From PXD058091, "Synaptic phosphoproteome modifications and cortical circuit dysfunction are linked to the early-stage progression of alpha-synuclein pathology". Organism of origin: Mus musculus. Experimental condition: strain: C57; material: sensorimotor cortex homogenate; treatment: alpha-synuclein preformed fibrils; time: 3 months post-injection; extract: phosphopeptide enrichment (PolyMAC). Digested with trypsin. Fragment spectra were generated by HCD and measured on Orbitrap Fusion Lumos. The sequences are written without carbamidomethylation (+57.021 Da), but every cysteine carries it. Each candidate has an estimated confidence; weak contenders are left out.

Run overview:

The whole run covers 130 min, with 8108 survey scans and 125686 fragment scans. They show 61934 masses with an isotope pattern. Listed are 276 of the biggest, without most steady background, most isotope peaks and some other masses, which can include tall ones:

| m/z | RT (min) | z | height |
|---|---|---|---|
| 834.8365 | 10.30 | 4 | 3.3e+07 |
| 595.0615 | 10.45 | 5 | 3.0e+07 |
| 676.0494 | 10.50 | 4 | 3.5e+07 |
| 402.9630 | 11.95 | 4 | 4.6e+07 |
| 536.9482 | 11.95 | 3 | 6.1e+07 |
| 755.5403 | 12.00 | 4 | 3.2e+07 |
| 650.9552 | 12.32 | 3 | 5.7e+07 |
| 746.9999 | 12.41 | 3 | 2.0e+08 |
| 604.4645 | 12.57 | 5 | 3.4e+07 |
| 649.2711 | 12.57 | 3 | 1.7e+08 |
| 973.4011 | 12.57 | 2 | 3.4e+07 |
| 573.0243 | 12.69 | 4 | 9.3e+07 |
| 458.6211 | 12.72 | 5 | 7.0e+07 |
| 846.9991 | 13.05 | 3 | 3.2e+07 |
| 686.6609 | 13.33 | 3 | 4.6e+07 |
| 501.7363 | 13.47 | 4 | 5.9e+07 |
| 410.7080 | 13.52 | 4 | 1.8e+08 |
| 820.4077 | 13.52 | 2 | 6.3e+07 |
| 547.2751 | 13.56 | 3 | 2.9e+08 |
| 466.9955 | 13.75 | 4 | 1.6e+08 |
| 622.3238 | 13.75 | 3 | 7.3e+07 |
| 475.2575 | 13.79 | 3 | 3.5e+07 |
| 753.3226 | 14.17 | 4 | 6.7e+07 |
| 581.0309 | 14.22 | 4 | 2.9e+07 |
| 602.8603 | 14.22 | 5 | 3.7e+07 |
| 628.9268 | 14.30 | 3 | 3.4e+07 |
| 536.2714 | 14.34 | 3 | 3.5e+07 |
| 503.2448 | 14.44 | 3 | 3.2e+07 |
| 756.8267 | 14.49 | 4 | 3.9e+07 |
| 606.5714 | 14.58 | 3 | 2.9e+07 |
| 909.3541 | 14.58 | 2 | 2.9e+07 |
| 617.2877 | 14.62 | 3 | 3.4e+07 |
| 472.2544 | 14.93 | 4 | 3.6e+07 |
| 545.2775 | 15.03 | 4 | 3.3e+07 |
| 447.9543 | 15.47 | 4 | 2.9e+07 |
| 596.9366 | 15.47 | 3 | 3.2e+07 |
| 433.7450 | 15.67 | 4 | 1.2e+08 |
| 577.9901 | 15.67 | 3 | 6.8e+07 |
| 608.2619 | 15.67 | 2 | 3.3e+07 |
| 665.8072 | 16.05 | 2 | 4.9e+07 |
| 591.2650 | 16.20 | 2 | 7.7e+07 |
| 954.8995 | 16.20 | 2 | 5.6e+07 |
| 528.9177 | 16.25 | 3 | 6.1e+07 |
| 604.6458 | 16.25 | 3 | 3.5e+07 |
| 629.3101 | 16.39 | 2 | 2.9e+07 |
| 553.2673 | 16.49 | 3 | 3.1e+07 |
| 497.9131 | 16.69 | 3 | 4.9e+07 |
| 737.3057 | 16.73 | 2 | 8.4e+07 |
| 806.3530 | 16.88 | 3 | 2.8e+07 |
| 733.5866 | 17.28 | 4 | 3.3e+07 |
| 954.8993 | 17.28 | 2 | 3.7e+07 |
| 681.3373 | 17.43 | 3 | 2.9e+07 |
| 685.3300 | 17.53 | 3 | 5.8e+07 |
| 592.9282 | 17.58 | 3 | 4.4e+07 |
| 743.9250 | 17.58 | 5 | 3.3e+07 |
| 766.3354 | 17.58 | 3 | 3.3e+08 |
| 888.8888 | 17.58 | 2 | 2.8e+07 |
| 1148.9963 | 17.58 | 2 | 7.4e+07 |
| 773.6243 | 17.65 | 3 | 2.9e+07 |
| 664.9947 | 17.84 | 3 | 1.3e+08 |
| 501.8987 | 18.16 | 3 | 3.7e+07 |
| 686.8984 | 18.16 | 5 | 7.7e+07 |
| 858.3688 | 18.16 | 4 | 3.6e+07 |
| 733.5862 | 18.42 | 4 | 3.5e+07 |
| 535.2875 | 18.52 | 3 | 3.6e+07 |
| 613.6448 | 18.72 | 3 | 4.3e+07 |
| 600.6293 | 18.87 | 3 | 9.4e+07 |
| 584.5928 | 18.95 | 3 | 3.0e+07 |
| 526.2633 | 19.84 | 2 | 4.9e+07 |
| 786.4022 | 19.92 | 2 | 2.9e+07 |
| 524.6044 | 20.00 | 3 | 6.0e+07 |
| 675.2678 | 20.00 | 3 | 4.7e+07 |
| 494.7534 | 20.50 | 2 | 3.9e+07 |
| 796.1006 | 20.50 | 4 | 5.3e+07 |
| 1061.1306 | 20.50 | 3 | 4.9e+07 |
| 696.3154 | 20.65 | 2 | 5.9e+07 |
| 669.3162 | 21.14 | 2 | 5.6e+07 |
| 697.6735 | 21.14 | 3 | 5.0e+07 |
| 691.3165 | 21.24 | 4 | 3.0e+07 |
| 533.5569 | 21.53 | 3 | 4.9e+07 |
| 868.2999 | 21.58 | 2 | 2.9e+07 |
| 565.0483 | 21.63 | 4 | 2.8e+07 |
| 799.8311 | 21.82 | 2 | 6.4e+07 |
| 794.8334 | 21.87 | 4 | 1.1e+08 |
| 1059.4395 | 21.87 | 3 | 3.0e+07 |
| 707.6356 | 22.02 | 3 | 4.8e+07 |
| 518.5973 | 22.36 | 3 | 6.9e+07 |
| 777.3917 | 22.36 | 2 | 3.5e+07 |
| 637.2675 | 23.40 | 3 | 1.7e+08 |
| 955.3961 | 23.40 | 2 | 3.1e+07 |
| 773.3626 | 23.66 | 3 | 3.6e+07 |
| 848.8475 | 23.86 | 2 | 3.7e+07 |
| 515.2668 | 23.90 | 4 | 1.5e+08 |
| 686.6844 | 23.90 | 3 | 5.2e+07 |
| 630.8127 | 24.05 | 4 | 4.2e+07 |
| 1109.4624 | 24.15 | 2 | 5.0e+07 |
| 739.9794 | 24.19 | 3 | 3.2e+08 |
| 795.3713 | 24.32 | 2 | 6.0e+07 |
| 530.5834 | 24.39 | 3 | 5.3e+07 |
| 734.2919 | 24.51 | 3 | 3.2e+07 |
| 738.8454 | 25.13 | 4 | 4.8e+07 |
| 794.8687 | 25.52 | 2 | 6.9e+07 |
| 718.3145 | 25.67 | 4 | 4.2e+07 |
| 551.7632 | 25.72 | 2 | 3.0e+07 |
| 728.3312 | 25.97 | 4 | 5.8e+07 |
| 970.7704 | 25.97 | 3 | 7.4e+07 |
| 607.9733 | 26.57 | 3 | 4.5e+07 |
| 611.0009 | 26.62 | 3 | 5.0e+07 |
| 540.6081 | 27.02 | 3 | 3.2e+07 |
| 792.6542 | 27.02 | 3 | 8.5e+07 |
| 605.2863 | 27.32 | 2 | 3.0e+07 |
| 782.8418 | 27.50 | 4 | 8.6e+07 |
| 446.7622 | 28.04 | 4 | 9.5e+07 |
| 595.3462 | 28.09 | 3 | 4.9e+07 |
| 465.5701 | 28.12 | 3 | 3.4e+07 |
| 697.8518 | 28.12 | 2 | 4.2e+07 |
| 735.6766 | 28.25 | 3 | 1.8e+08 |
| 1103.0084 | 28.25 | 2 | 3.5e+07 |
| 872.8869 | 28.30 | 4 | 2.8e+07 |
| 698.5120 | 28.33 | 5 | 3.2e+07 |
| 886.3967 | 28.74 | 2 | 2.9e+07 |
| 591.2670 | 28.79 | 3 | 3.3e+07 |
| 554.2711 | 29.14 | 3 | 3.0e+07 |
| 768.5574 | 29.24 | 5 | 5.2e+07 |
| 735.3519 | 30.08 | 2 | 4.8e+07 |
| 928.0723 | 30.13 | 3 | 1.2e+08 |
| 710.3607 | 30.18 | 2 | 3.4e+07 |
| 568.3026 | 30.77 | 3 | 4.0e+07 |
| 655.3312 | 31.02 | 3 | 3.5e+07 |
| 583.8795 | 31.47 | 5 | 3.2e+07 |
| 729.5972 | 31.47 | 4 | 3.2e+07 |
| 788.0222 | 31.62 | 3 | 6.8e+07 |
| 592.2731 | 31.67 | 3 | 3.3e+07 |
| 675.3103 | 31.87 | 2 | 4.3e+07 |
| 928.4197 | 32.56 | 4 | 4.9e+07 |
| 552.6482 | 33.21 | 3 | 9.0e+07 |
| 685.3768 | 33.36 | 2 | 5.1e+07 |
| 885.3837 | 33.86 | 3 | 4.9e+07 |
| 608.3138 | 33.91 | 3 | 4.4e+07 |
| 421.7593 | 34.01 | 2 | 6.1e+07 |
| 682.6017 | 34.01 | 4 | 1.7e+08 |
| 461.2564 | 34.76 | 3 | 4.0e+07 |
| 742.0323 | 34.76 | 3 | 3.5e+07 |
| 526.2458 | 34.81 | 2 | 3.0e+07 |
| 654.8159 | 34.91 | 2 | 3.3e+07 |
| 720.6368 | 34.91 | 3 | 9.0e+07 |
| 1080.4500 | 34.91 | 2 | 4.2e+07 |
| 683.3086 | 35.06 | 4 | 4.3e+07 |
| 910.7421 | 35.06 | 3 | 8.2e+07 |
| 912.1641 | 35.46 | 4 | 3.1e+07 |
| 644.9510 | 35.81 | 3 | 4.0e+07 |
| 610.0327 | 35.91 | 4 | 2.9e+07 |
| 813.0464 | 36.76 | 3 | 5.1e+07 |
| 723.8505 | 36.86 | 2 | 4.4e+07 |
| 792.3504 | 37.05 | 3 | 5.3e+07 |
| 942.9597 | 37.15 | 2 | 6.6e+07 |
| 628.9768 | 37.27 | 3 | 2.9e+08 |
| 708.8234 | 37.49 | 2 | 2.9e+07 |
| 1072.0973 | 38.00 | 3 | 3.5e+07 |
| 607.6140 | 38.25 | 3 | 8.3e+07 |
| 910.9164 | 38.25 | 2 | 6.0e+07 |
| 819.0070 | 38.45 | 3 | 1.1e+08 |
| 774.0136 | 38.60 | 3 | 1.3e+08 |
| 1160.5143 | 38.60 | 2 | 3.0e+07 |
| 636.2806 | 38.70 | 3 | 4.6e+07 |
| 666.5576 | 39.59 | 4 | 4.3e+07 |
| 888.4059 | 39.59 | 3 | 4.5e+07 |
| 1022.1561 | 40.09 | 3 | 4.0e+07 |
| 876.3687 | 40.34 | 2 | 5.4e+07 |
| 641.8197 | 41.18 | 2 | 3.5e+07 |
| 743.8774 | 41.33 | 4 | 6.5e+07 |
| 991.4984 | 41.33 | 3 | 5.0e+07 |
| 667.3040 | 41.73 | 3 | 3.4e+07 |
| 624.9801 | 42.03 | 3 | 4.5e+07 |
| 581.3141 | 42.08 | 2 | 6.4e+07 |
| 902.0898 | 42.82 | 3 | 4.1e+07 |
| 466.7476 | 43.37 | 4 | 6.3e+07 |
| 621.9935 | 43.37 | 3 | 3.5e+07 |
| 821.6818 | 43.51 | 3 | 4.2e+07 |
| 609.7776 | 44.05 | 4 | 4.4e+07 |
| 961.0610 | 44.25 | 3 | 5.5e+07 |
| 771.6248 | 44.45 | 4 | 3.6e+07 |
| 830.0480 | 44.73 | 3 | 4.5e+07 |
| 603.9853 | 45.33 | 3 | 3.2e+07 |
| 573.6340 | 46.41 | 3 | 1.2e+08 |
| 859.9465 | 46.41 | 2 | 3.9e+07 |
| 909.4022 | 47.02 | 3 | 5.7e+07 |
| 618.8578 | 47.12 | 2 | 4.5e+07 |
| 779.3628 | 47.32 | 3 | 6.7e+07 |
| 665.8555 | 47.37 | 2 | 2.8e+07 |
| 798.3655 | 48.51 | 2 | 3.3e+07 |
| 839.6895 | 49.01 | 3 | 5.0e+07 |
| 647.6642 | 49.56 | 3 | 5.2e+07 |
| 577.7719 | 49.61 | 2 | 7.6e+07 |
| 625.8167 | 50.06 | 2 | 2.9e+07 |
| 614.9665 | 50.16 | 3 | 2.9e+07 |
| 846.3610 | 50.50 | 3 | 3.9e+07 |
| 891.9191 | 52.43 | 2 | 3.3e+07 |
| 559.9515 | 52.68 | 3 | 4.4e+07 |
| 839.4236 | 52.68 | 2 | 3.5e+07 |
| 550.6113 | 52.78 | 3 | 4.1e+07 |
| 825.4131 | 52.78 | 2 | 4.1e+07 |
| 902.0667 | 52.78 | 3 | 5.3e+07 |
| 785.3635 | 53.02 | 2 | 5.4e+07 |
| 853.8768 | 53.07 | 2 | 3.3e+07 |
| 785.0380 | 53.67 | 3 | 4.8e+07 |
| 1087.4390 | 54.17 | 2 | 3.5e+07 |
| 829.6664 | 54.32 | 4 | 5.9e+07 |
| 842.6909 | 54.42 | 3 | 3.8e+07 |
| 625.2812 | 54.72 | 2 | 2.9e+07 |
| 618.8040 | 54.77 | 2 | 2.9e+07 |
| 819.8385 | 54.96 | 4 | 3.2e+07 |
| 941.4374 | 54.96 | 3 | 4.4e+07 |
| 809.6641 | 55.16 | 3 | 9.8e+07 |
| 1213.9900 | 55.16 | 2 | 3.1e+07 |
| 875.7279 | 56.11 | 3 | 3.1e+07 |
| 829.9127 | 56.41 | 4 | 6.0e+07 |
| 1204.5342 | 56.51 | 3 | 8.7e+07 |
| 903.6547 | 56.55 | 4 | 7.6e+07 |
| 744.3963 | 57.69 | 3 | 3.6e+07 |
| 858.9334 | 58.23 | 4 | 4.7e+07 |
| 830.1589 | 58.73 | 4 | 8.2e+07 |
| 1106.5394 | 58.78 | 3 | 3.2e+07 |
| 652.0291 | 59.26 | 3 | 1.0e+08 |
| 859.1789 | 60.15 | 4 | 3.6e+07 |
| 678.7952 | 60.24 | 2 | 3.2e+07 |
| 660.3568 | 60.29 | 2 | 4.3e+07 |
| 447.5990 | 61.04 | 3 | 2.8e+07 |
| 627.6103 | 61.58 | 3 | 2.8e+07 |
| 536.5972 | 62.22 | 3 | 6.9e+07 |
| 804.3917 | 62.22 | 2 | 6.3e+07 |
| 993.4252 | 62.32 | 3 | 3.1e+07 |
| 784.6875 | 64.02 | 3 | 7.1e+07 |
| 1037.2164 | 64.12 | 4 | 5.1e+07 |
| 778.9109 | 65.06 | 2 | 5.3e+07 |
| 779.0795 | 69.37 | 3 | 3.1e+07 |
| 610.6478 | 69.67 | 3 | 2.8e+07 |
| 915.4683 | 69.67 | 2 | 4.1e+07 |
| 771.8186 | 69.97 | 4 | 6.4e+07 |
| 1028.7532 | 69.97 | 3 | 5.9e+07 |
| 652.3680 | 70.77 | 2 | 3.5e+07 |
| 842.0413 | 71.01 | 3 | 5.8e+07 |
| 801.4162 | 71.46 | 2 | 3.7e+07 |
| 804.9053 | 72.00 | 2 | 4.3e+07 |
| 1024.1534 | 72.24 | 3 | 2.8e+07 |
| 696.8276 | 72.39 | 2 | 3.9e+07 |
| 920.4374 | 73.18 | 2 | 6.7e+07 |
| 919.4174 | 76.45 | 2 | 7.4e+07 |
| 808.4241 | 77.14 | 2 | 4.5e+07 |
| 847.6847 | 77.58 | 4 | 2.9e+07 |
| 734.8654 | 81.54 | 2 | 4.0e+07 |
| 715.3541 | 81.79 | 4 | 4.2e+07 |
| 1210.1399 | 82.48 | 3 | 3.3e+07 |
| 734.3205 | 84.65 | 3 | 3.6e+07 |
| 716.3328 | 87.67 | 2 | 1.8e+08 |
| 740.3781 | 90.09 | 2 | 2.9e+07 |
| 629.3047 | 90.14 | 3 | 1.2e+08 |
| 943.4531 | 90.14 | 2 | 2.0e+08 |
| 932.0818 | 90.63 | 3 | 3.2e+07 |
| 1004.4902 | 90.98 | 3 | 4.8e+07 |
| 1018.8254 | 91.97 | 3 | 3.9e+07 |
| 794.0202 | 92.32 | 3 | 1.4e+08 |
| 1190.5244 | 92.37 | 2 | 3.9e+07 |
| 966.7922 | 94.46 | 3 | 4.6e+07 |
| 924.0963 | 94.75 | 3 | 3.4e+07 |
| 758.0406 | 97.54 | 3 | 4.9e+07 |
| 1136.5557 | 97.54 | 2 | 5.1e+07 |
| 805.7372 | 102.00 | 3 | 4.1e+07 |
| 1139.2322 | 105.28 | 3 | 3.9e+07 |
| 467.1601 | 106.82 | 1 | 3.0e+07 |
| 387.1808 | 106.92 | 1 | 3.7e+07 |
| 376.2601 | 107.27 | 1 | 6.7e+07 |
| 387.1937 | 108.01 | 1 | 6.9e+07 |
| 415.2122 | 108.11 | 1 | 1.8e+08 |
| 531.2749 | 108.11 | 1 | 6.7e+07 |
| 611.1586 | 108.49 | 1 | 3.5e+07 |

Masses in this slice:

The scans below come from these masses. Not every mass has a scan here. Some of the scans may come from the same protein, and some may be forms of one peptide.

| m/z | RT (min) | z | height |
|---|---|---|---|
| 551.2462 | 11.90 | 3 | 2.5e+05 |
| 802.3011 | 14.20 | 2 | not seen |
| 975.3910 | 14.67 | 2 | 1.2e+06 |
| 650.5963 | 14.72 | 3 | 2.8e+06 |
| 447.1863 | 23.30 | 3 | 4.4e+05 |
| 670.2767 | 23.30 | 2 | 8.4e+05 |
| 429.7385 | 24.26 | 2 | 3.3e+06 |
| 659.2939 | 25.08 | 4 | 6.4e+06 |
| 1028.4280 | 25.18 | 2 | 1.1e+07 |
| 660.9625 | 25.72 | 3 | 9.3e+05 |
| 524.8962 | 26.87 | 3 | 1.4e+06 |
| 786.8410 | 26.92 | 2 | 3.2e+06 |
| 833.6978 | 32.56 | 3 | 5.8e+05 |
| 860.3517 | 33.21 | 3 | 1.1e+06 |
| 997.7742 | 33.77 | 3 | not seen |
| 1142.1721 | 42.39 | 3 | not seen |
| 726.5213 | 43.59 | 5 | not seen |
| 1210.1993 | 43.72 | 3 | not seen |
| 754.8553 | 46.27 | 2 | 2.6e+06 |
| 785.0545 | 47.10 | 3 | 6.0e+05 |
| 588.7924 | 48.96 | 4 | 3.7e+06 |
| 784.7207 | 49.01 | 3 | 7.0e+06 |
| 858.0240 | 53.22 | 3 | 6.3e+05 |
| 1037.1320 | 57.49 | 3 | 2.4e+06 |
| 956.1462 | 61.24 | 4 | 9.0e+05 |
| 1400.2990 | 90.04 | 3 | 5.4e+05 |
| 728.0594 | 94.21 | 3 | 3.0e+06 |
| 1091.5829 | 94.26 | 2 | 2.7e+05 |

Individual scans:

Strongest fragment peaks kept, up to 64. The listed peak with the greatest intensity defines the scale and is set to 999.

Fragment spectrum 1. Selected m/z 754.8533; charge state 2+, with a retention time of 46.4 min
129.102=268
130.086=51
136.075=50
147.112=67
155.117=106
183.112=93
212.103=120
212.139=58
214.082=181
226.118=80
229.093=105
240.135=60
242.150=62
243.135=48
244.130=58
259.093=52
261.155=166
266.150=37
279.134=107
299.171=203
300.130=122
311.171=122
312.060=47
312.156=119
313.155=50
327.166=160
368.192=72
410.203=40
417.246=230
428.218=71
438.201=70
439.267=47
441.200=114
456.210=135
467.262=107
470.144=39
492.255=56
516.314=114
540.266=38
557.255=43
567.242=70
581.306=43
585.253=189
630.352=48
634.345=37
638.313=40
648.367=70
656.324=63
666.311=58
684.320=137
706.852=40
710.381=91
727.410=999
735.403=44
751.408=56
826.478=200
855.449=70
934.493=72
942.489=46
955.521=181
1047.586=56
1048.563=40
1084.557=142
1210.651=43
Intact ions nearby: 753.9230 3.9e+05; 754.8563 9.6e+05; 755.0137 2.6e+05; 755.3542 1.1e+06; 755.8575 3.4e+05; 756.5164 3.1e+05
Putative IDs:
1. SGS(+79.97)LEEVPNVGVNK (80%)
2. S(+79.97)GSLEEVPNVGVNK (15%)
Annotation for the leading candidate:
m/z 129.10: y(1)-H2O
m/z 130.09: y(1)-NH3
m/z 147.11: y(1)
m/z 212.10: internal PN
m/z 214.08: b(3)-H3PO4
m/z 243.14: internal LE
m/z 244.13: y(2)-NH3
m/z 259.09: internal EE
m/z 261.16: y(2)
m/z 311.17: internal VPN
m/z 312.06: b(3)
m/z 327.17: b(4)-H3PO4
m/z 368.19: internal PNVG
m/z 417.25: y(4)
m/z 456.21: b(5)-H3PO4
m/z 467.26: internal PNVGV
m/z 516.31: y(5)
m/z 581.31: internal PNVGVN
m/z 585.25: b(6)-H3PO4
m/z 630.35: y(6)
m/z 684.32: b(7)-H3PO4
m/z 710.38: y(7)-NH3
m/z 727.41: y(7)
m/z 826.48: y(8)
m/z 955.52: y(9)
m/z 1084.56: y(10)

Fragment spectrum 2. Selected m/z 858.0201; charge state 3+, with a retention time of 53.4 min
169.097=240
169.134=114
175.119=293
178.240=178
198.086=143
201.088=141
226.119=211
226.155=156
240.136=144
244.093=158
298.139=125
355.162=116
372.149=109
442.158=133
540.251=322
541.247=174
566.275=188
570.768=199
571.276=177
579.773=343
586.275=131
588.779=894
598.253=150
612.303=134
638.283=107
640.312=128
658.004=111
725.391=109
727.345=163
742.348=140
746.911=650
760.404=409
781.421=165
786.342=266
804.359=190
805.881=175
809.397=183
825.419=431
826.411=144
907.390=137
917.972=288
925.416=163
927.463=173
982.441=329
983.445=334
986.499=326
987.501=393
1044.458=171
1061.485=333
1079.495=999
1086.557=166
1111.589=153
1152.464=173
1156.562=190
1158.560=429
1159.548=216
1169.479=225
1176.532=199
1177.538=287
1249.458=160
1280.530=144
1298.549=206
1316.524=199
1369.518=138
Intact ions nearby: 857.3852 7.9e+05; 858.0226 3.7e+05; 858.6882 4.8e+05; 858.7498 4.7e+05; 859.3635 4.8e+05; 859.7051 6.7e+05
Putative IDs:
1. KPGDGDSFY(+79.97)SDFPPGGSTNSASSSK (35%)
2. KPGDGDSFYS(+79.97)DFPPGGSTNSASSSK (35%)
3. KPGDGDS(+79.97)FYSDFPPGGSTNSASSSK (15%)
Annotation for the leading candidate:
m/z 226.16: b(2)
m/z 442.16: internal PGDGD
m/z 540.25: y(12)++
m/z 566.28: y(6)
m/z 579.77: y(13)-H2O++
m/z 588.78: y(13)++
m/z 786.34: b(8)-H2O
m/z 804.36: b(8)
m/z 925.42: y(10)
m/z 982.44: y(11)
m/z 983.45: y(11) iso1
m/z 1061.49: y(12)-H2O
m/z 1079.50: y(12)
m/z 1176.53: y(13)
m/z 1177.54: y(13) iso1
m/z 1249.46: b(11)

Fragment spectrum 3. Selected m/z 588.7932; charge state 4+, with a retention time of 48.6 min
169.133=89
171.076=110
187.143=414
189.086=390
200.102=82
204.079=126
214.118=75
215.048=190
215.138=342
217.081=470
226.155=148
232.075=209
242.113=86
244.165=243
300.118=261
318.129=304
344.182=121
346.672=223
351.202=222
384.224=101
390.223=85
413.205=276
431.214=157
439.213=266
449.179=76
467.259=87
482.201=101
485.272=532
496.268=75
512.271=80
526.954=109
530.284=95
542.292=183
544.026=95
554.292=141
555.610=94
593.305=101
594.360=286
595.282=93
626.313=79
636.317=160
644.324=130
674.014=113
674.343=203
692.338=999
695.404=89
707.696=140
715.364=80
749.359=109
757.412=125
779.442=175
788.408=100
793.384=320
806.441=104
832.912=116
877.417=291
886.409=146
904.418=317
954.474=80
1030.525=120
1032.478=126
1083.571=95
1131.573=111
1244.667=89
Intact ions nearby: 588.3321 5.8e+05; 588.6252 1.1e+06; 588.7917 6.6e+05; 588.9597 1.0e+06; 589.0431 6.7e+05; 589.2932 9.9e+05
Putative IDs:
1. ACTLELGPHQSPALPKS(+79.97)PPGSK (90%)
Annotation:
m/z 204.08: a(2)
m/z 232.08: b(2)
m/z 242.11: internal PGS
m/z 318.13: y(6)-NH3++
m/z 344.18: internal TLE
m/z 390.22: y(8)-H3PO4++
m/z 439.21: y(8)++
m/z 467.26: y(5)-H2O
m/z 485.27: y(5)
m/z 554.29: y(6)-H3PO4
m/z 555.61: y(16)+++
m/z 593.31: y(17)+++
m/z 636.32: y(18)+++
m/z 674.01: y(19)+++
m/z 674.34: y(19)+++ iso1
m/z 707.70: y(20)+++
m/z 779.44: y(8)-H3PO4
m/z 832.91: y(16)++
m/z 877.42: y(8)

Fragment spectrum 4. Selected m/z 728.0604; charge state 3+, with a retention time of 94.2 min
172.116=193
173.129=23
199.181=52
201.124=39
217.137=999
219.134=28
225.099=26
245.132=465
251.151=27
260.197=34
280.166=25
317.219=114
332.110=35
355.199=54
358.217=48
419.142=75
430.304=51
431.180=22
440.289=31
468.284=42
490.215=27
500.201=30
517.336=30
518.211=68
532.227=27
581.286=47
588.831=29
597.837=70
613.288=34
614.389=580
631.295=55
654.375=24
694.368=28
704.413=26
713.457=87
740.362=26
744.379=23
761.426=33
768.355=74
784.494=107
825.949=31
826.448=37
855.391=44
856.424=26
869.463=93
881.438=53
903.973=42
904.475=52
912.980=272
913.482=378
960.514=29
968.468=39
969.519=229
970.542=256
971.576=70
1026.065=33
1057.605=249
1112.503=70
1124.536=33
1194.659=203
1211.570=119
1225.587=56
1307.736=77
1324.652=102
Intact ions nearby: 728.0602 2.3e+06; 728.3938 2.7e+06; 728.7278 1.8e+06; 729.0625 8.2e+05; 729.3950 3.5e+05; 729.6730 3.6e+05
Putative IDs:
1. MLISSEDVLHSWAVPSLGLK (99%)
Annotation:
m/z 173.13: internal IS-CO
m/z 201.12: internal IS
m/z 217.14: a(2)
m/z 225.10: internal HS
m/z 245.13: b(2)
m/z 251.15: internal LH
m/z 260.20: y(2)
m/z 317.22: y(3)
m/z 332.11: internal SED
m/z 355.20: internal AVPS
m/z 358.22: b(3)
m/z 419.14: internal SSED
m/z 430.30: y(4)
m/z 431.18: internal SEDV
m/z 468.28: internal PSLGL
m/z 517.34: y(5)
m/z 588.83: y(11)-H2O++
m/z 597.84: y(11)++
m/z 614.39: y(6)
m/z 654.38: y(12)++
m/z 713.46: y(7)
m/z 761.43: y(14)++
m/z 784.49: y(8)
m/z 825.95: y(15)++
m/z 826.45: y(15)++ iso1
m/z 869.46: y(16)++
m/z 903.97: y(17)-H2O++
m/z 904.48: y(17)-NH3++
m/z 912.98: y(17)++
m/z 913.48: y(17)++ iso1
m/z 960.51: y(18)-H2O++
m/z 969.52: y(18)++
m/z 1026.07: y(19)++
m/z 1057.61: y(10)
m/z 1194.66: y(11)

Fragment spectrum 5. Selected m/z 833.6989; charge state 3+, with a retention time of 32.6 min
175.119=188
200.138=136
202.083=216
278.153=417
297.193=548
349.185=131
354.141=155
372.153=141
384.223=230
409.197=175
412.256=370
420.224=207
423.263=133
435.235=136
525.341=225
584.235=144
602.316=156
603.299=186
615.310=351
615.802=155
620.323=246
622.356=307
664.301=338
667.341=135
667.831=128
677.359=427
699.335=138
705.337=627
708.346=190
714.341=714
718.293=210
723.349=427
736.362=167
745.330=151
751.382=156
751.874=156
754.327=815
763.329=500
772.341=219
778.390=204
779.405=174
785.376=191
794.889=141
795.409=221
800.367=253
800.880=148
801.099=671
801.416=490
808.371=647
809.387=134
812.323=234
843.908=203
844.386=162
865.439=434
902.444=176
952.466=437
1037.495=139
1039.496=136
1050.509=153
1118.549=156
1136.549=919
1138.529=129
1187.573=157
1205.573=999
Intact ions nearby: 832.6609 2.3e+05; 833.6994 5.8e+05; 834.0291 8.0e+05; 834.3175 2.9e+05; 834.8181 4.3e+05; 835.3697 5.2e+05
Putative IDs:
1. SNS(+79.97)TETLSPAKS(+79.97)PSSSTGSIASSR (40%)
2. SNST(+79.97)ETLSPAKS(+79.97)PSSSTGSIASSR (25%)
3. SNSTETLS(+79.97)PAKS(+79.97)PSSSTGSIASSR (15%)
4. SNSTET(+79.97)LSPAKS(+79.97)PSSSTGSIASSR (10%)
Annotation for the leading candidate:
m/z 175.12: y(1)
m/z 202.08: b(2)
m/z 297.19: internal PAK
m/z 349.19: y(3)
m/z 372.15: b(4)-H3PO4
m/z 384.22: internal SPAK
m/z 420.22: y(4)
m/z 602.32: y(6)-H2O
m/z 603.30: y(6)-NH3
m/z 667.34: y(14)-H3PO4++
m/z 677.36: y(7)
m/z 751.38: y(16)-H3PO4++
m/z 778.39: y(8)
m/z 794.89: y(17)-H3PO4++
m/z 800.37: y(16)++
m/z 865.44: y(9)
m/z 952.47: y(10)
m/z 1039.50: y(11)
m/z 1118.55: y(12)-H2O
m/z 1136.55: y(12)
m/z 1205.57: y(13)-H3PO4

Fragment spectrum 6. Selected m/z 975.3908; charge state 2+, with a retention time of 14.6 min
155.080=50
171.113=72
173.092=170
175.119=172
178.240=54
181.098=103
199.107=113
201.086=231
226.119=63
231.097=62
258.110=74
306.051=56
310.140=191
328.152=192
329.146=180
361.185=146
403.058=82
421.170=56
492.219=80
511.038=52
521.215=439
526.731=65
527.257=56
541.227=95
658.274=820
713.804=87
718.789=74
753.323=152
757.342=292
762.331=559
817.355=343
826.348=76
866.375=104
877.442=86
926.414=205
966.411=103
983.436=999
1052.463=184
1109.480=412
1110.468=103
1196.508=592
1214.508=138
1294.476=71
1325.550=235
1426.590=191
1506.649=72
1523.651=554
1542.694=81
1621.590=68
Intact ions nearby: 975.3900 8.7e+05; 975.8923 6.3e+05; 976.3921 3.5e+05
Putative IDs:
1. AEQPTESGS(+79.97)PEVHCGER (99%)
Annotation:
m/z 171.11: internal PT-CO
m/z 173.09: a(2)
m/z 175.12: y(1)
m/z 181.10: internal PT-H2O
m/z 199.11: internal PT
m/z 201.09: b(2)
m/z 226.12: internal QP
m/z 231.10: internal TE
m/z 258.11: internal EQ
m/z 310.14: internal PTE-H2O
m/z 328.15: internal PTE
m/z 329.15: b(3)
m/z 361.19: y(3)
m/z 492.22: y(8)++
m/z 521.22: y(4)
m/z 526.73: y(9)-H3PO4++
m/z 658.27: y(5)
m/z 713.80: y(13)-H3PO4++
m/z 757.34: y(6)
m/z 762.33: y(14)-H3PO4++
m/z 966.41: b(10)-H3PO4
m/z 983.44: y(8)
m/z 1052.46: y(9)-H3PO4
m/z 1109.48: y(10)-H3PO4
m/z 1196.51: y(11)-H3PO4
m/z 1294.48: y(11)
m/z 1325.55: y(12)-H3PO4
m/z 1426.59: y(13)-H3PO4
m/z 1523.65: y(14)-H3PO4

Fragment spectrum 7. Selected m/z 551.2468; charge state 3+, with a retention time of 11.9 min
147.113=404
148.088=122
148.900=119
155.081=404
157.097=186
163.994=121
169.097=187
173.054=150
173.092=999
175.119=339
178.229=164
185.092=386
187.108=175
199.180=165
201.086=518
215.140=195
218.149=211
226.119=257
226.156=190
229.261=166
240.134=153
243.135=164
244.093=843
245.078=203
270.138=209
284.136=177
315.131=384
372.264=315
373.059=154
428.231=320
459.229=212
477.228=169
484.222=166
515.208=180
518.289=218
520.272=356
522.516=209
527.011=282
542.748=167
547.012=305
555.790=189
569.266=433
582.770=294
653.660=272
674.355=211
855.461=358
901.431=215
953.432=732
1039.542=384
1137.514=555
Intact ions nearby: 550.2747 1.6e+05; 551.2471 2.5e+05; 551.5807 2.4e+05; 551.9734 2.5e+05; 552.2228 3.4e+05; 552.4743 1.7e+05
Putative IDs:
1. AEDGAAPSPSSET(+79.97)PKK (60%)
2. AEDGAAPSPSS(+79.97)ETPKK (20%)
3. AEDGAAPSPS(+79.97)SETPKK (10%)
Annotation for the leading candidate:
m/z 147.11: y(1)
m/z 157.10: internal PS-CO
m/z 169.10: internal AP
m/z 173.05: internal DG
m/z 173.09: a(2)
m/z 185.09: internal PS
m/z 201.09: b(2)
m/z 226.16: internal PK
m/z 240.13: internal AAP
m/z 244.09: internal DGA
m/z 245.08: internal ED
m/z 315.13: internal DGAA
m/z 372.26: y(3)
m/z 428.23: y(8)-H3PO4++
m/z 477.23: y(8)++
m/z 515.21: b(6)
m/z 520.27: y(10)-H3PO4++
m/z 555.79: y(11)-H3PO4++
m/z 569.27: y(10)++
m/z 855.46: y(8)-H3PO4
m/z 953.43: y(8)
m/z 1039.54: y(10)-H3PO4
m/z 1137.51: y(10)

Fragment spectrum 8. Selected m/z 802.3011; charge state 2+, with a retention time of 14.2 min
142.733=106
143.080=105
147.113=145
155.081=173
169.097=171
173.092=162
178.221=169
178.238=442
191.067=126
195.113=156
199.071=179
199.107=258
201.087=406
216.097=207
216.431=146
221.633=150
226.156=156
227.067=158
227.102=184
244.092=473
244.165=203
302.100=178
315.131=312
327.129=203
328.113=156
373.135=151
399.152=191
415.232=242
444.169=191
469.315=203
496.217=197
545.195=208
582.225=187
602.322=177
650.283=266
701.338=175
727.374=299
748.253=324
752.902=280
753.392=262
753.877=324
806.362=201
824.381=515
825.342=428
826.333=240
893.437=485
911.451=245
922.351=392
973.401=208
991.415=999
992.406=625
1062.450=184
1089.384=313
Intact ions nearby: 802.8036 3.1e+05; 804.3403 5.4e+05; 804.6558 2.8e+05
Putative IDs:
1. AEDGAAPS(+79.97)PSSET(+79.97)PK (75%)
2. AEDGAAPS(+79.97)PSS(+79.97)ETPK (15%)
Annotation for the leading candidate:
m/z 147.11: y(1)
m/z 173.09: a(2)
m/z 201.09: b(2)
m/z 226.16: y(2)-H2O
m/z 244.09: internal DGA
m/z 244.17: y(2)
m/z 302.10: internal EDG
m/z 315.13: internal DGAA
m/z 373.14: b(4)
m/z 444.17: b(5)
m/z 496.22: y(9)-H3PO4++
m/z 545.20: y(9)++
m/z 727.37: y(7)-H3PO4
m/z 825.34: y(7)
m/z 991.42: y(9)-H3PO4
m/z 1062.45: y(10)-H3PO4
m/z 1089.38: y(9)

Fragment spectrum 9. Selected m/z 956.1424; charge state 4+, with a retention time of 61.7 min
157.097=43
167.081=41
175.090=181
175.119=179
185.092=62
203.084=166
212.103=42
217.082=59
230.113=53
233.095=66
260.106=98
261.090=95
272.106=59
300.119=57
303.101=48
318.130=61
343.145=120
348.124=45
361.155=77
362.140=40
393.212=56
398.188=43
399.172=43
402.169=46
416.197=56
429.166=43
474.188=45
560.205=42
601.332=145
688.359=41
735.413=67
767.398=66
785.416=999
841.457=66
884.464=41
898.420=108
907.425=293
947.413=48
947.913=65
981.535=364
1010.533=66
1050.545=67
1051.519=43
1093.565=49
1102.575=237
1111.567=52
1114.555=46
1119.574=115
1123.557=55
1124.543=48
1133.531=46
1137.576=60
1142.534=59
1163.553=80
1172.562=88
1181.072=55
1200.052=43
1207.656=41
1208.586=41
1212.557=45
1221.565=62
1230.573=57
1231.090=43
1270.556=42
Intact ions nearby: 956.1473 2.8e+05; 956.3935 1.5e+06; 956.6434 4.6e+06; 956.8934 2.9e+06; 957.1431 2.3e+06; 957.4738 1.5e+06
Putative IDs:
1. MAGTMETS(+79.97)EMVNGAAEQRTSS(+79.97)KESS(+79.97)PVPSPTLDR (10%)
2. MAGTMETS(+79.97)EMVNGAAEQRTS(+79.97)SKESS(+79.97)PVPSPTLDR (10%)
3. MAGTMETSEMVNGAAEQRTS(+79.97)S(+79.97)KESS(+79.97)PVPSPTLDR (10%)
4. MAGTMET(+79.97)SEMVNGAAEQRTSS(+79.97)KESS(+79.97)PVPSPTLDR (5%)
Annotation for the leading candidate:
m/z 157.10: internal PS-CO
m/z 167.08: internal PS-H2O
m/z 175.09: a(2)
m/z 175.12: y(1)
m/z 185.09: internal PS
m/z 203.08: b(2)
m/z 212.10: internal AGT-H2O
m/z 217.08: internal ES
m/z 230.11: internal AGT
m/z 233.10: internal TM
m/z 260.11: b(3)
m/z 261.09: internal ME
m/z 343.15: b(4)-H2O
m/z 361.16: b(4)
m/z 362.14: internal TME
m/z 393.21: y(7)++
m/z 474.19: b(5)-H2O
m/z 601.33: y(5)
m/z 688.36: y(6)
m/z 767.40: y(7)-H2O
m/z 785.42: y(7)
m/z 981.54: y(9)

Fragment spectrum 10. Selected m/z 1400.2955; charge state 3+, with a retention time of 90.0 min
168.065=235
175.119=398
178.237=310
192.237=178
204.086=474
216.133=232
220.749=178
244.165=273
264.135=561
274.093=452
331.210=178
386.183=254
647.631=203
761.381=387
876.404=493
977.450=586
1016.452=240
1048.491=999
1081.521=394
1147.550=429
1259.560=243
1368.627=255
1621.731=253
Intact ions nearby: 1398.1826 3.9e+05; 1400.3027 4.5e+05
Putative IDs:
1. IEENAETPALEDSLSS(+79.97)PLESQQQCWQVATDIENTER via the M+1 peak (20%)
2. IEENAET(+79.97)PALEDSLSSPLESQQQCWQVATDIENTER via the M+1 peak (20%)
3. IEENAETPALEDSLS(+79.97)SPLESQQQCWQVATDIENTER via the M+1 peak (5%)
4. IEENAETPALEDSLSSPLES(+79.97)QQQCWQVATDIENTER via the M+1 peak (5%)
Annotation for the leading candidate:
m/z 175.12: y(1)
m/z 761.38: y(6)
m/z 876.40: y(7)
m/z 977.45: y(8)
m/z 1048.49: y(9)
m/z 1147.55: y(10)
m/z 1621.73: y(13)

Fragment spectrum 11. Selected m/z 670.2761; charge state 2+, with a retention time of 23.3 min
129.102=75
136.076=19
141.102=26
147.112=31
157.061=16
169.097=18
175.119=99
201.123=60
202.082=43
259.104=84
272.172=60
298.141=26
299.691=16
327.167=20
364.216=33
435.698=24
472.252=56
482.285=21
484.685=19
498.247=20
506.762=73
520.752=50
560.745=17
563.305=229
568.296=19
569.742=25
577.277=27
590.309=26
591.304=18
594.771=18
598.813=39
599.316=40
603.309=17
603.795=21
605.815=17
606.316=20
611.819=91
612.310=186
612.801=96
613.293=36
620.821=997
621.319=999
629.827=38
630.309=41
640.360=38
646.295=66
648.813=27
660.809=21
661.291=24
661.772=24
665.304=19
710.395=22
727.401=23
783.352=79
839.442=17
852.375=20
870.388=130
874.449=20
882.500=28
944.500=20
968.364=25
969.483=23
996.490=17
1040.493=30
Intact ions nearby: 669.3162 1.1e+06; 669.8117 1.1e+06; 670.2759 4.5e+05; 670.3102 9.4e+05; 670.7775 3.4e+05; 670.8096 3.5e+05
Putative IDs:
1. SNGLSHS(+79.97)WSER (95%)
Annotation:
m/z 175.12: y(1)
m/z 202.08: b(2)
m/z 259.10: b(3)
m/z 435.70: y(7)-H3PO4++
m/z 484.69: y(7)++
m/z 520.75: y(9)-H3PO4++
m/z 569.74: y(9)++
m/z 577.28: y(4)
m/z 646.30: y(5)-H3PO4
m/z 665.30: b(7)-H3PO4
m/z 783.35: y(6)-H3PO4
m/z 870.39: y(7)-H3PO4
m/z 968.36: y(7)
m/z 1040.49: y(9)-H3PO4

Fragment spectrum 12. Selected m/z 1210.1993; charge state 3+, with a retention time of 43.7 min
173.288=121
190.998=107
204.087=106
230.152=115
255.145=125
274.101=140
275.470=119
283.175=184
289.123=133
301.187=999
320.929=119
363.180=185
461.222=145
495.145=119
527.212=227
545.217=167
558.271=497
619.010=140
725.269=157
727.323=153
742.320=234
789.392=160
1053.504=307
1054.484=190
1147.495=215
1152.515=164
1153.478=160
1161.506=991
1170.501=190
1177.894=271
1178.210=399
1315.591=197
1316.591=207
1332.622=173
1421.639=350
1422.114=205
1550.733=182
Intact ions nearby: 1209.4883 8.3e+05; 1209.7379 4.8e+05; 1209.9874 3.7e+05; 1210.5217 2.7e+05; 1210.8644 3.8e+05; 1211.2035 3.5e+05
Putative IDs:
1. GDTSTTKPGAHPTLDANGDALGHTACLQDS(+79.97)PCPGK via the M+1 peak (85%)
Annotation:
m/z 274.10: b(3)
m/z 283.18: y(3)-H2O
m/z 301.19: y(3)
m/z 363.18: internal PGAH
m/z 461.22: y(4)
m/z 545.22: b(6)-H2O
m/z 558.27: y(5)
m/z 725.27: y(6)
m/z 742.32: y(7)-H3PO4
m/z 1053.50: b(11)
m/z 1152.52: y(33)+++
m/z 1315.59: y(12)-H3PO4
m/z 1316.59: y(12)-H3PO4 iso1
m/z 1550.73: b(16)

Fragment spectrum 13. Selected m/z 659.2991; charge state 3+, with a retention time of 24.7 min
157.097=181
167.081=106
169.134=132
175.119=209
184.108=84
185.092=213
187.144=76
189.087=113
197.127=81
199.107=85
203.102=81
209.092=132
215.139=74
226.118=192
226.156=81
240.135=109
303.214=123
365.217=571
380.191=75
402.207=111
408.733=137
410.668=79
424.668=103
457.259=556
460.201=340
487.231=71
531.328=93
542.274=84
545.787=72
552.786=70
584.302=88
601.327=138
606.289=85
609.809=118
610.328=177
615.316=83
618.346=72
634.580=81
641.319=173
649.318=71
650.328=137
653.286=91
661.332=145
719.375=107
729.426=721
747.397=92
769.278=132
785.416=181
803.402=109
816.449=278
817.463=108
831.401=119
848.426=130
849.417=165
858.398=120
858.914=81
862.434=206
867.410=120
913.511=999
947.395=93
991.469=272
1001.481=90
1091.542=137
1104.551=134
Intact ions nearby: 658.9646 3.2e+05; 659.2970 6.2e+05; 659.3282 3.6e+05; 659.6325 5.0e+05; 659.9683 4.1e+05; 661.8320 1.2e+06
Putative IDs:
1. TSSKES(+79.97)S(+79.97)PVPSPTLDRK (35%)
2. TSS(+79.97)KESS(+79.97)PVPSPTLDRK (30%)
3. TSS(+79.97)KES(+79.97)SPVPSPTLDRK (10%)
4. T(+79.97)SSKESS(+79.97)PVPSPTLDRK (5%)
Annotation for the leading candidate:
m/z 189.09: b(2)
m/z 303.21: y(2)
m/z 365.22: y(6)++
m/z 408.73: y(7)++
m/z 457.26: y(8)++
m/z 531.33: y(4)
m/z 729.43: y(6)
m/z 769.28: b(7)-H3PO4
m/z 913.51: y(8)

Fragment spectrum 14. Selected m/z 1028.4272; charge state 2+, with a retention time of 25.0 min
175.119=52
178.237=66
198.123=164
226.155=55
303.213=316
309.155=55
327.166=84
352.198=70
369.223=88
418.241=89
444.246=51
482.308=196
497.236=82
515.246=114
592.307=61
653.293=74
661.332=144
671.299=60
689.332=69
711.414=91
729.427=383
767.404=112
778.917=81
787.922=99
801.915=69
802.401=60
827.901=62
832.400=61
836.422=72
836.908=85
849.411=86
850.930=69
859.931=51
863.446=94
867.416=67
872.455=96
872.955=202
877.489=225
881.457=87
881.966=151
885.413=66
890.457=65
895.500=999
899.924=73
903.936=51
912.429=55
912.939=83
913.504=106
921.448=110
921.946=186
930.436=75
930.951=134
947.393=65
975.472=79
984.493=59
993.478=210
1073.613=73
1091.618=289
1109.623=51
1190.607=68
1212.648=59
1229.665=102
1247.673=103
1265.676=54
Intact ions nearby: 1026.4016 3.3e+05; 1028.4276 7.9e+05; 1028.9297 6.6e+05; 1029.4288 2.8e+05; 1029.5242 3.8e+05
Putative IDs:
1. T(+79.97)SSKESS(+79.97)PVPS(+79.97)PTLDRK (15%)
2. TSS(+79.97)KESS(+79.97)PVPS(+79.97)PTLDRK (10%)
3. T(+79.97)SS(+79.97)KESSPVPS(+79.97)PTLDRK (10%)
4. T(+79.97)SSKES(+79.97)SPVPS(+79.97)PTLDRK (10%)
Annotation for the leading candidate:
m/z 303.21: y(2)
m/z 418.24: y(3)
m/z 497.24: y(8)++
m/z 515.25: b(5)-H3PO4
m/z 711.41: y(6)-H2O
m/z 729.43: y(6)
m/z 895.50: y(8)-H3PO4
m/z 975.47: y(8)-H2O
m/z 993.48: y(8)
m/z 1091.62: y(10)-H3PO4

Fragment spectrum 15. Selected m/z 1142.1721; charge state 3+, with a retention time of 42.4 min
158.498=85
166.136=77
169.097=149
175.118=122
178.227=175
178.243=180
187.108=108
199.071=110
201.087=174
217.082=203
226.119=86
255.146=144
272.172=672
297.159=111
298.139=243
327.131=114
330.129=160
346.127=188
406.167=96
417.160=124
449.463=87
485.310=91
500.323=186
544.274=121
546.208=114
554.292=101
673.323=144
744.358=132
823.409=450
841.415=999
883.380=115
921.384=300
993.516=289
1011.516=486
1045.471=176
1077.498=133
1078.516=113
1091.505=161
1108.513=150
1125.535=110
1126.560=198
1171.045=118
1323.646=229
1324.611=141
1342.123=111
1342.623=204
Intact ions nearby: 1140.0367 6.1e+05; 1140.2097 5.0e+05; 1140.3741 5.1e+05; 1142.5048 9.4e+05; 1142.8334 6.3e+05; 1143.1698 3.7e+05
Putative IDs:
1. VSEEAESQQWDTSKGDQVS(+79.97)QNGLPAEQGSPR (70%)
2. VSEEAESQQWDTS(+79.97)KGDQVSQNGLPAEQGSPR (5%)
3. VSEEAES(+79.97)QQWDTSKGDQVSQNGLPAEQGSPR (5%)
Annotation for the leading candidate:
m/z 169.10: b(2)-H2O
m/z 175.12: y(1)
m/z 187.11: b(2)
m/z 199.07: internal SE-H2O
m/z 201.09: internal EA
m/z 217.08: internal SE
m/z 255.15: y(2)-NH3
m/z 272.17: y(2)
m/z 298.14: b(3)-H2O
m/z 330.13: internal EEA
m/z 417.16: internal SEEA
m/z 544.27: y(5)
m/z 673.32: y(6)
m/z 744.36: y(7)
m/z 823.41: y(8)-H2O
m/z 841.42: y(8)
m/z 993.52: y(10)-H2O
m/z 1011.52: y(10)

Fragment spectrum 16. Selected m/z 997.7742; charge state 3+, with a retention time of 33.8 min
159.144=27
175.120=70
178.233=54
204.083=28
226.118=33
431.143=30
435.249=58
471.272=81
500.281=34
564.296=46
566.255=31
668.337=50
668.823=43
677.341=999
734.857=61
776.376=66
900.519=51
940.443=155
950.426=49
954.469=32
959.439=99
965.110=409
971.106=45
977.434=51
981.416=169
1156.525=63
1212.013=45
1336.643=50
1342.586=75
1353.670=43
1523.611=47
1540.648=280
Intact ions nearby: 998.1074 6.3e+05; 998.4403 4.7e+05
Putative IDs:
1. RGPAETAAADSEADT(+79.97)DPEEERIEAGPAR (90%)
Annotation:
m/z 175.12: y(1)
m/z 226.12: internal GPA
m/z 435.25: y(8)++
m/z 471.27: y(5)
m/z 564.30: y(10)++
m/z 668.34: y(12)-H2O++
m/z 668.82: y(12)-NH3++
m/z 677.34: y(12)++
m/z 734.86: y(13)++
m/z 776.38: y(14)-H3PO4++
m/z 940.44: b(10)
m/z 965.11: p-H3PO4+++
m/z 977.43: y(18)-H3PO4++
m/z 1156.53: b(12)
m/z 1336.64: y(12)-NH3
m/z 1342.59: b(14)
m/z 1353.67: y(12)
m/z 1523.61: b(15)
m/z 1540.65: b(16)-H3PO4

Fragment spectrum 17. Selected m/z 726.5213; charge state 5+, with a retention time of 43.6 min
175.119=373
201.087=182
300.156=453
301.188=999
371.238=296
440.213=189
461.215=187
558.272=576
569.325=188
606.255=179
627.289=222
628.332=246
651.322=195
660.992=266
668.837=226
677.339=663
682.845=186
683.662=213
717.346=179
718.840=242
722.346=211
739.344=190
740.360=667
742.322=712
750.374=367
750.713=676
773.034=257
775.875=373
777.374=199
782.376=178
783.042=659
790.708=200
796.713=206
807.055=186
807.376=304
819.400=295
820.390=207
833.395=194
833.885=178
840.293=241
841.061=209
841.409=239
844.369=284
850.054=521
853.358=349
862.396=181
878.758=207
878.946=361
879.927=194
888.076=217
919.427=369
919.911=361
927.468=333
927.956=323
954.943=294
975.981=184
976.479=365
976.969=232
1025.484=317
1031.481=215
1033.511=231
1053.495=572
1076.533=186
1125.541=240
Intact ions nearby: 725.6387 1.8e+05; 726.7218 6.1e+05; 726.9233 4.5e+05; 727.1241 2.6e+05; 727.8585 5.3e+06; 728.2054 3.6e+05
Putative IDs:
1. GDTSTTKPGAHPTLDAN(+0.98)GDALGHTACLQDS(+79.97)PCPGK (90%)
Annotation:
m/z 300.16: internal LDA
m/z 301.19: y(3)
m/z 461.22: y(4)
m/z 558.27: y(5)
m/z 627.29: y(6)-H3PO4
m/z 682.85: b(14)++
m/z 739.34: b(23)+++
m/z 740.36: b(15)++
m/z 742.32: y(7)-H3PO4
m/z 773.03: b(24)+++
m/z 775.88: b(16)++
m/z 796.71: b(25)+++
m/z 833.40: b(17)++
m/z 840.29: y(7)
m/z 850.05: b(26)+++
m/z 919.43: b(19)++
m/z 954.94: b(20)++
m/z 1031.48: b(22)-NH3++
m/z 1053.50: b(11)

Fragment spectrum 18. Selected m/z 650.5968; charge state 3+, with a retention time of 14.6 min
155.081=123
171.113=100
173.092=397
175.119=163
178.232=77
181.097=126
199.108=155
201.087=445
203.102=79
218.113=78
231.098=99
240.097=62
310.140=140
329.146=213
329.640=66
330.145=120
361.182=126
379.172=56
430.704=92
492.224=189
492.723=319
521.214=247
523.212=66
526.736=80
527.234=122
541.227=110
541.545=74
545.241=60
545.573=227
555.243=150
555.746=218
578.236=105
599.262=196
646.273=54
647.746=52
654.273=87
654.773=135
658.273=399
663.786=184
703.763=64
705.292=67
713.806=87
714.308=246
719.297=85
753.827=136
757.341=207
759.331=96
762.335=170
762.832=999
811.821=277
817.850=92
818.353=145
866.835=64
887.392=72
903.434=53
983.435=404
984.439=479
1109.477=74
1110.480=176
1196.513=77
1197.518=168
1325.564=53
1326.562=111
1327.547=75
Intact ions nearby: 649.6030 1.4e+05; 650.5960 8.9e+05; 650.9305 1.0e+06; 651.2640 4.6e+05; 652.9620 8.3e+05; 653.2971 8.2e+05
The same neutral mass as scan 6, in a different charge state and at about the same time. Recurring here: that scan's b(3), y(1), y(3), y(4), y(5), y(6), y(8) and y(8)++.
Putative IDs:
1. AEQPTESGS(+79.97)PEVHCGER (99%)
Annotation:
m/z 173.09: a(2)
m/z 175.12: y(1)
m/z 181.10: y(3)++
m/z 201.09: b(2)
m/z 329.15: b(3)
m/z 329.64: y(5)++
m/z 361.18: y(3)
m/z 379.17: y(6)++
m/z 492.22: y(8)++
m/z 521.21: y(4)
m/z 526.74: y(9)-H3PO4++
m/z 555.24: y(10)-H3PO4++
m/z 647.75: y(11)++
m/z 658.27: y(5)
m/z 703.76: y(12)-NH3++
m/z 713.81: y(13)-H3PO4++
m/z 757.34: y(6)
m/z 762.34: y(14)-H3PO4++
m/z 866.84: y(15)-NH3++
m/z 983.44: y(8)
m/z 984.44: y(8) iso1
m/z 1109.48: y(10)-H3PO4
m/z 1196.51: y(11)-H3PO4
m/z 1325.56: y(12)-H3PO4

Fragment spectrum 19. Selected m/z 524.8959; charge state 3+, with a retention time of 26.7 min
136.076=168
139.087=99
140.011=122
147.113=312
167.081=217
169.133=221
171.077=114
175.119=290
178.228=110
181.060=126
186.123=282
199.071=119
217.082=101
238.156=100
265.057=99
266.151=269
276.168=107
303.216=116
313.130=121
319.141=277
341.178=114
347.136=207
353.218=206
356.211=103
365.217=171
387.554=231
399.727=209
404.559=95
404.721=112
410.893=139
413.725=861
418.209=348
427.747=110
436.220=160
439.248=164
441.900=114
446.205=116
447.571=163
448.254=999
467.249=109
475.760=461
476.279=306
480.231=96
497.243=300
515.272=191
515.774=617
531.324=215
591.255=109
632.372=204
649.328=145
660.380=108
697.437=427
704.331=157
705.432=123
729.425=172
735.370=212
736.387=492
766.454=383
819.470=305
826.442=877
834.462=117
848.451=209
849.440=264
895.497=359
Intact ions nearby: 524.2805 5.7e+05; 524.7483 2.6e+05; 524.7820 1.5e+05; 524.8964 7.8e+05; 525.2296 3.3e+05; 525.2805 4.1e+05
Putative IDs:
1. ESS(+79.97)PVPS(+79.97)PTLDRK (95%)
2. ES(+79.97)SPVPS(+79.97)PTLDRK (5%)
Annotation for the leading candidate:
m/z 147.11: y(1)
m/z 199.07: b(2)-H2O
m/z 217.08: b(2)
m/z 303.22: y(2)
m/z 356.21: y(6)-H2O++
m/z 365.22: y(6)++
m/z 399.73: y(7)-H3PO4++
m/z 448.25: y(8)-H3PO4++
m/z 497.24: y(8)++
m/z 531.32: y(4)
m/z 632.37: y(5)
m/z 729.43: y(6)
m/z 895.50: y(8)-H3PO4

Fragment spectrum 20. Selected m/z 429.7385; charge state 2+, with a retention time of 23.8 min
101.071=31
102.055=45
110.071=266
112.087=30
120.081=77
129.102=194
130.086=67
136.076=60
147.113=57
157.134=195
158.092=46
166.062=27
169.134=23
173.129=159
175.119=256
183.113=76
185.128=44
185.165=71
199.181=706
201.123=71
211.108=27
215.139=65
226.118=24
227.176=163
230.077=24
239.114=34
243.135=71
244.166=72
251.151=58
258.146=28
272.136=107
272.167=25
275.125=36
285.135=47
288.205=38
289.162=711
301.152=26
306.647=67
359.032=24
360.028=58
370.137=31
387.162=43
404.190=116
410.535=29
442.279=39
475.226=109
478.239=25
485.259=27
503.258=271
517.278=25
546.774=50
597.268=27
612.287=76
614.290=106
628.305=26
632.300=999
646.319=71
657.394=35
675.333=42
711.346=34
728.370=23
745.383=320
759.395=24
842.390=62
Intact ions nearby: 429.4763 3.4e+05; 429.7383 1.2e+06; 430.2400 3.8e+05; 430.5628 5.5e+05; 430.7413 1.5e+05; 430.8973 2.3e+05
Putative IDs:
1. LLEVDNR (95%)
Annotation:
m/z 102.06: immonium E
m/z 112.09: immonium R-NH3
m/z 158.09: y(1)-NH3
m/z 175.12: y(1)
m/z 199.18: a(2)
m/z 215.14: internal LE-CO
m/z 227.18: b(2)
m/z 230.08: internal DN
m/z 243.14: internal LE
m/z 272.14: y(2)-NH3
m/z 289.16: y(2)
m/z 387.16: y(3)-NH3
m/z 404.19: y(3)
m/z 503.26: y(4)
m/z 614.29: y(5)-H2O
m/z 632.30: y(5)
m/z 745.38: y(6)

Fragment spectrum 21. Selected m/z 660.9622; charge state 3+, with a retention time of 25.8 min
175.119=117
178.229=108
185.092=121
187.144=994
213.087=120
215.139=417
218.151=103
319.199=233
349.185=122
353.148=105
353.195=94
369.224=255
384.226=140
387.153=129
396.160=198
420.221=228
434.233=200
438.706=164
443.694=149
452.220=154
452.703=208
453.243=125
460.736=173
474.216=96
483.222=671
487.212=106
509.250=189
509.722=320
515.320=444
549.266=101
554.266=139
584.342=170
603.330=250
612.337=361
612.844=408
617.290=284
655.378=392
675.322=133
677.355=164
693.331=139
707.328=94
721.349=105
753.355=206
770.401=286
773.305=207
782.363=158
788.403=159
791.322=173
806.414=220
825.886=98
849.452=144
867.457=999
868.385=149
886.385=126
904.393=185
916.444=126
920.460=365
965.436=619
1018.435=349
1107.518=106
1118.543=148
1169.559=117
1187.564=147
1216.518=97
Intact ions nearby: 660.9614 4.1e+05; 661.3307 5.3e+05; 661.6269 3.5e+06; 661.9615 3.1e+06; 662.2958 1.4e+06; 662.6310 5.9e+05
Putative IDs:
1. TLSPAKS(+79.97)PSSS(+79.97)TGSIASSR (25%)
2. TLSPAKS(+79.97)PSS(+79.97)STGSIASSR (20%)
3. TLSPAKS(+79.97)PSSST(+79.97)GSIASSR (15%)
4. TLSPAKS(+79.97)PS(+79.97)SSTGSIASSR (10%)
Annotation for the leading candidate:
m/z 175.12: y(1)
m/z 187.14: a(2)
m/z 215.14: b(2)
m/z 349.19: y(3)
m/z 420.22: y(4)
m/z 677.36: y(7)
m/z 707.33: y(14)-H3PO4++
m/z 1118.54: y(12)-H3PO4
m/z 1216.52: y(12)

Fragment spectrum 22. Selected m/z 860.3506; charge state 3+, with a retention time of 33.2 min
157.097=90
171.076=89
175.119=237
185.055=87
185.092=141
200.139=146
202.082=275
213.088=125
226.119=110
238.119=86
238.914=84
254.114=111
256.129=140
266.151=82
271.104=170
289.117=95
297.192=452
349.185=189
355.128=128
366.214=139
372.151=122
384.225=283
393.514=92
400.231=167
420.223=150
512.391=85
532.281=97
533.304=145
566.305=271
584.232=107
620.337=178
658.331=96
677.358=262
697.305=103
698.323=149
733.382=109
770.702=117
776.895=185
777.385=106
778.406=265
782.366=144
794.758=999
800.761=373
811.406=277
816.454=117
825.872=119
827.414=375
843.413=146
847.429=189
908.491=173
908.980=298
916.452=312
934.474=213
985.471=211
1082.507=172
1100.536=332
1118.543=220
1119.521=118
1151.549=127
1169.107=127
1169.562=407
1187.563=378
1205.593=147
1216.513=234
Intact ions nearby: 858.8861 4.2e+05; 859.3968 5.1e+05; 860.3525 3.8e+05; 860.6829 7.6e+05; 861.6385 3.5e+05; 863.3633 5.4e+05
Putative IDs:
1. SNST(+79.97)ET(+79.97)LSPAKSPSSS(+79.97)TGSIASSR (60%)
2. SNSTET(+79.97)LS(+79.97)PAKSPS(+79.97)SSTGSIASSR (15%)
3. SNST(+79.97)ETLS(+79.97)PAKSPS(+79.97)SSTGSIASSR (5%)
4. SNST(+79.97)ET(+79.97)LSPAKSPSS(+79.97)STGSIASSR (5%)
Annotation for the leading candidate:
m/z 175.12: y(1)
m/z 185.06: b(2)-NH3
m/z 202.08: b(2)
m/z 238.12: internal SPA-H2O
m/z 256.13: internal SPA
m/z 271.10: b(3)-H2O
m/z 289.12: b(3)
m/z 297.19: internal PAK
m/z 349.19: y(3)
m/z 372.15: b(4)-H3PO4
m/z 384.23: internal SPAK
m/z 420.22: y(4)
m/z 533.30: y(5)
m/z 620.34: y(6)
m/z 677.36: y(7)
m/z 778.41: y(8)
m/z 847.43: y(9)-H3PO4
m/z 1118.54: y(12)-H3PO4
m/z 1216.51: y(12)

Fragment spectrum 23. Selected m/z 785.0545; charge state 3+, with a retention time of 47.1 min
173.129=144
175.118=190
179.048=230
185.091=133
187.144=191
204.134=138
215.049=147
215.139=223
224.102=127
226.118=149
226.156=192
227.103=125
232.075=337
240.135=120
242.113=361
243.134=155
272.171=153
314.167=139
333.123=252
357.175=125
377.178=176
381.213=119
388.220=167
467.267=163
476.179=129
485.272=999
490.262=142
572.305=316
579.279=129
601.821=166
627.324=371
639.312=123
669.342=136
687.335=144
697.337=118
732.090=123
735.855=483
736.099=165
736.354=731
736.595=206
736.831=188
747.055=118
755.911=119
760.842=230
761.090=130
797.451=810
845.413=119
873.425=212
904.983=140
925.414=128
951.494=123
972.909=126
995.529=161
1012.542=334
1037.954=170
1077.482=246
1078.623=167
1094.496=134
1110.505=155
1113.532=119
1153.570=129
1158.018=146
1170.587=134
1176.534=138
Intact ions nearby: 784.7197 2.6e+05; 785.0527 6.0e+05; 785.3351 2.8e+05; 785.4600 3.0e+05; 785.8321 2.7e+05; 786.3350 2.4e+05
Putative IDs:
1. ACTLELGPHQS(+79.97)PALPKSPPGSK via the M+1 peak (85%)
Annotation:
m/z 224.10: internal PGS-H2O
m/z 232.08: b(2)
m/z 242.11: internal PGS
m/z 333.12: b(3)
m/z 388.22: y(4)
m/z 485.27: y(5)
m/z 572.31: y(6)
m/z 797.45: y(8)
m/z 904.98: y(18)-H3PO4++
m/z 1078.62: y(11)

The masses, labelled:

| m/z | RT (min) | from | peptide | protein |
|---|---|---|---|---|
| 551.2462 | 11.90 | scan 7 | AEDGAAPSPSSET(+79.97)PKK (site uncertain) | Marcks |
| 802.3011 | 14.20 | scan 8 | AEDGAAPS(+79.97)PSSET(+79.97)PK (site uncertain) | Marcks |
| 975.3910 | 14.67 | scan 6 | AEQPTESGS(+79.97)PEVHCGER | Tyro3 |
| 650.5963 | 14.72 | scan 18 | AEQPTESGS(+79.97)PEVHCGER | Tyro3 |
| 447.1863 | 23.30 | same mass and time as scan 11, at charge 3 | SNGLSHS(+79.97)WSER | Adam22 |
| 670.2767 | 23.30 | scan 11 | SNGLSHS(+79.97)WSER | Adam22 |
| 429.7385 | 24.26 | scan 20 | LLEVDNR | Mtco2 |
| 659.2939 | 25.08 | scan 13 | TSSKES(+79.97)S(+79.97)PVPSPTLDRK (only a guess) | Sptbn1, if the peptide is right |
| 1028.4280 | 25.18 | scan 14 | T(+79.97)SSKESS(+79.97)PVPS(+79.97)PTLDRK (only a guess) | Sptbn1, if the peptide is right |
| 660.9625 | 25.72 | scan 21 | TLSPAKS(+79.97)PSSS(+79.97)TGSIASSR (only a guess) | Adam22, if the peptide is right |
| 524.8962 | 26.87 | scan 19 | ESS(+79.97)PVPS(+79.97)PTLDRK (site uncertain) | Sptbn1 |
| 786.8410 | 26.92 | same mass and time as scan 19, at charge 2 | ESS(+79.97)PVPS(+79.97)PTLDRK (site uncertain) | Sptbn1 |
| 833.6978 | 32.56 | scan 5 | SNS(+79.97)TETLSPAKS(+79.97)PSSSTGSIASSR (site uncertain) | Adam22 |
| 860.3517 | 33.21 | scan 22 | SNST(+79.97)ET(+79.97)LSPAKSPSSS(+79.97)TGSIASSR (site uncertain) | Adam22 |
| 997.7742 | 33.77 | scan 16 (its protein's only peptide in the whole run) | RGPAETAAADSEADT(+79.97)DPEEERIEAGPAR | Fbxo31 (rests on one peptide) |
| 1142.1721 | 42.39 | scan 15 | VSEEAESQQWDTSKGDQVS(+79.97)QNGLPAEQGSPR (site uncertain) | Sptbn1 |
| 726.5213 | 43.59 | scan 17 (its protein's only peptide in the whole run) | GDTSTTKPGAHPTLDAN(+0.98)GDALGHTACLQDS(+79.97)PCPGK | Adgra1 (rests on one peptide) |
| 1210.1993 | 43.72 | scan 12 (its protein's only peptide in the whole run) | GDTSTTKPGAHPTLDANGDALGHTACLQDS(+79.97)PCPGK via the M+1 peak | Adgra1 (rests on one peptide) |
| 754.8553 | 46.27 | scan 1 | SGS(+79.97)LEEVPNVGVNK (site uncertain) | Blvra |
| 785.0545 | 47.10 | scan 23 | ACTLELGPHQS(+79.97)PALPKSPPGSK via the M+1 peak | Farp1 |
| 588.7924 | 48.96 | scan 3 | ACTLELGPHQSPALPKS(+79.97)PPGSK | Farp1 |
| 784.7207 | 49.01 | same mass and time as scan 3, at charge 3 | ACTLELGPHQSPALPKS(+79.97)PPGSK | Farp1 |
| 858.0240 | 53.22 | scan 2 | KPGDGDSFY(+79.97)SDFPPGGSTNSASSSK (site uncertain) | Adam22 |
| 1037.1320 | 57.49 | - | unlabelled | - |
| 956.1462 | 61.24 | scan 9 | MAGTMETS(+79.97)EMVNGAAEQRTSS(+79.97)KESS(+79.97)PVPSPTLDR (only a guess) | Sptbn1, if the peptide is right |
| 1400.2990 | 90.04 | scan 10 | IEENAETPALEDSLSS(+79.97)PLESQQQCWQVATDIENTER via the M+1 peak (only a guess) | Rgs7bp, if the peptide is right |
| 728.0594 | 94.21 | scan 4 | MLISSEDVLHSWAVPSLGLK | Mtco2 |
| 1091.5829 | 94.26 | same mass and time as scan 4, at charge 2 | MLISSEDVLHSWAVPSLGLK | Mtco2 |

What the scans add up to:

- Scans 2, 5, 11 and 22: 3 peptides of Disintegrin and metalloproteinase domain-containing protein 22 (Adam22, Q9R1V6). These scans cover residues 775-799, 802-812 and 853-876 of its 904 residues. Scan 21 may belong here too.
- Scans 4 and 20: 2 peptides of Cytochrome c oxidase subunit 2 (Mtco2, P00405). These scans cover residues 135-141 and 152-171 of its 227 residues.
- Scans 7 and 8: 2 peptides of Myristoylated alanine-rich C-kinase substrate (Marcks, P26645). These scans cover residues 131-146 of its 309 residues.
- Scans 15 and 19: 2 peptides of Spectrin beta chain, non-erythrocytic 1 (Sptbn1, Q62261). These scans cover residues 2109-2139 and 2162-2174 of its 2363 residues. Scans 9, 13 and 14 may belong here too.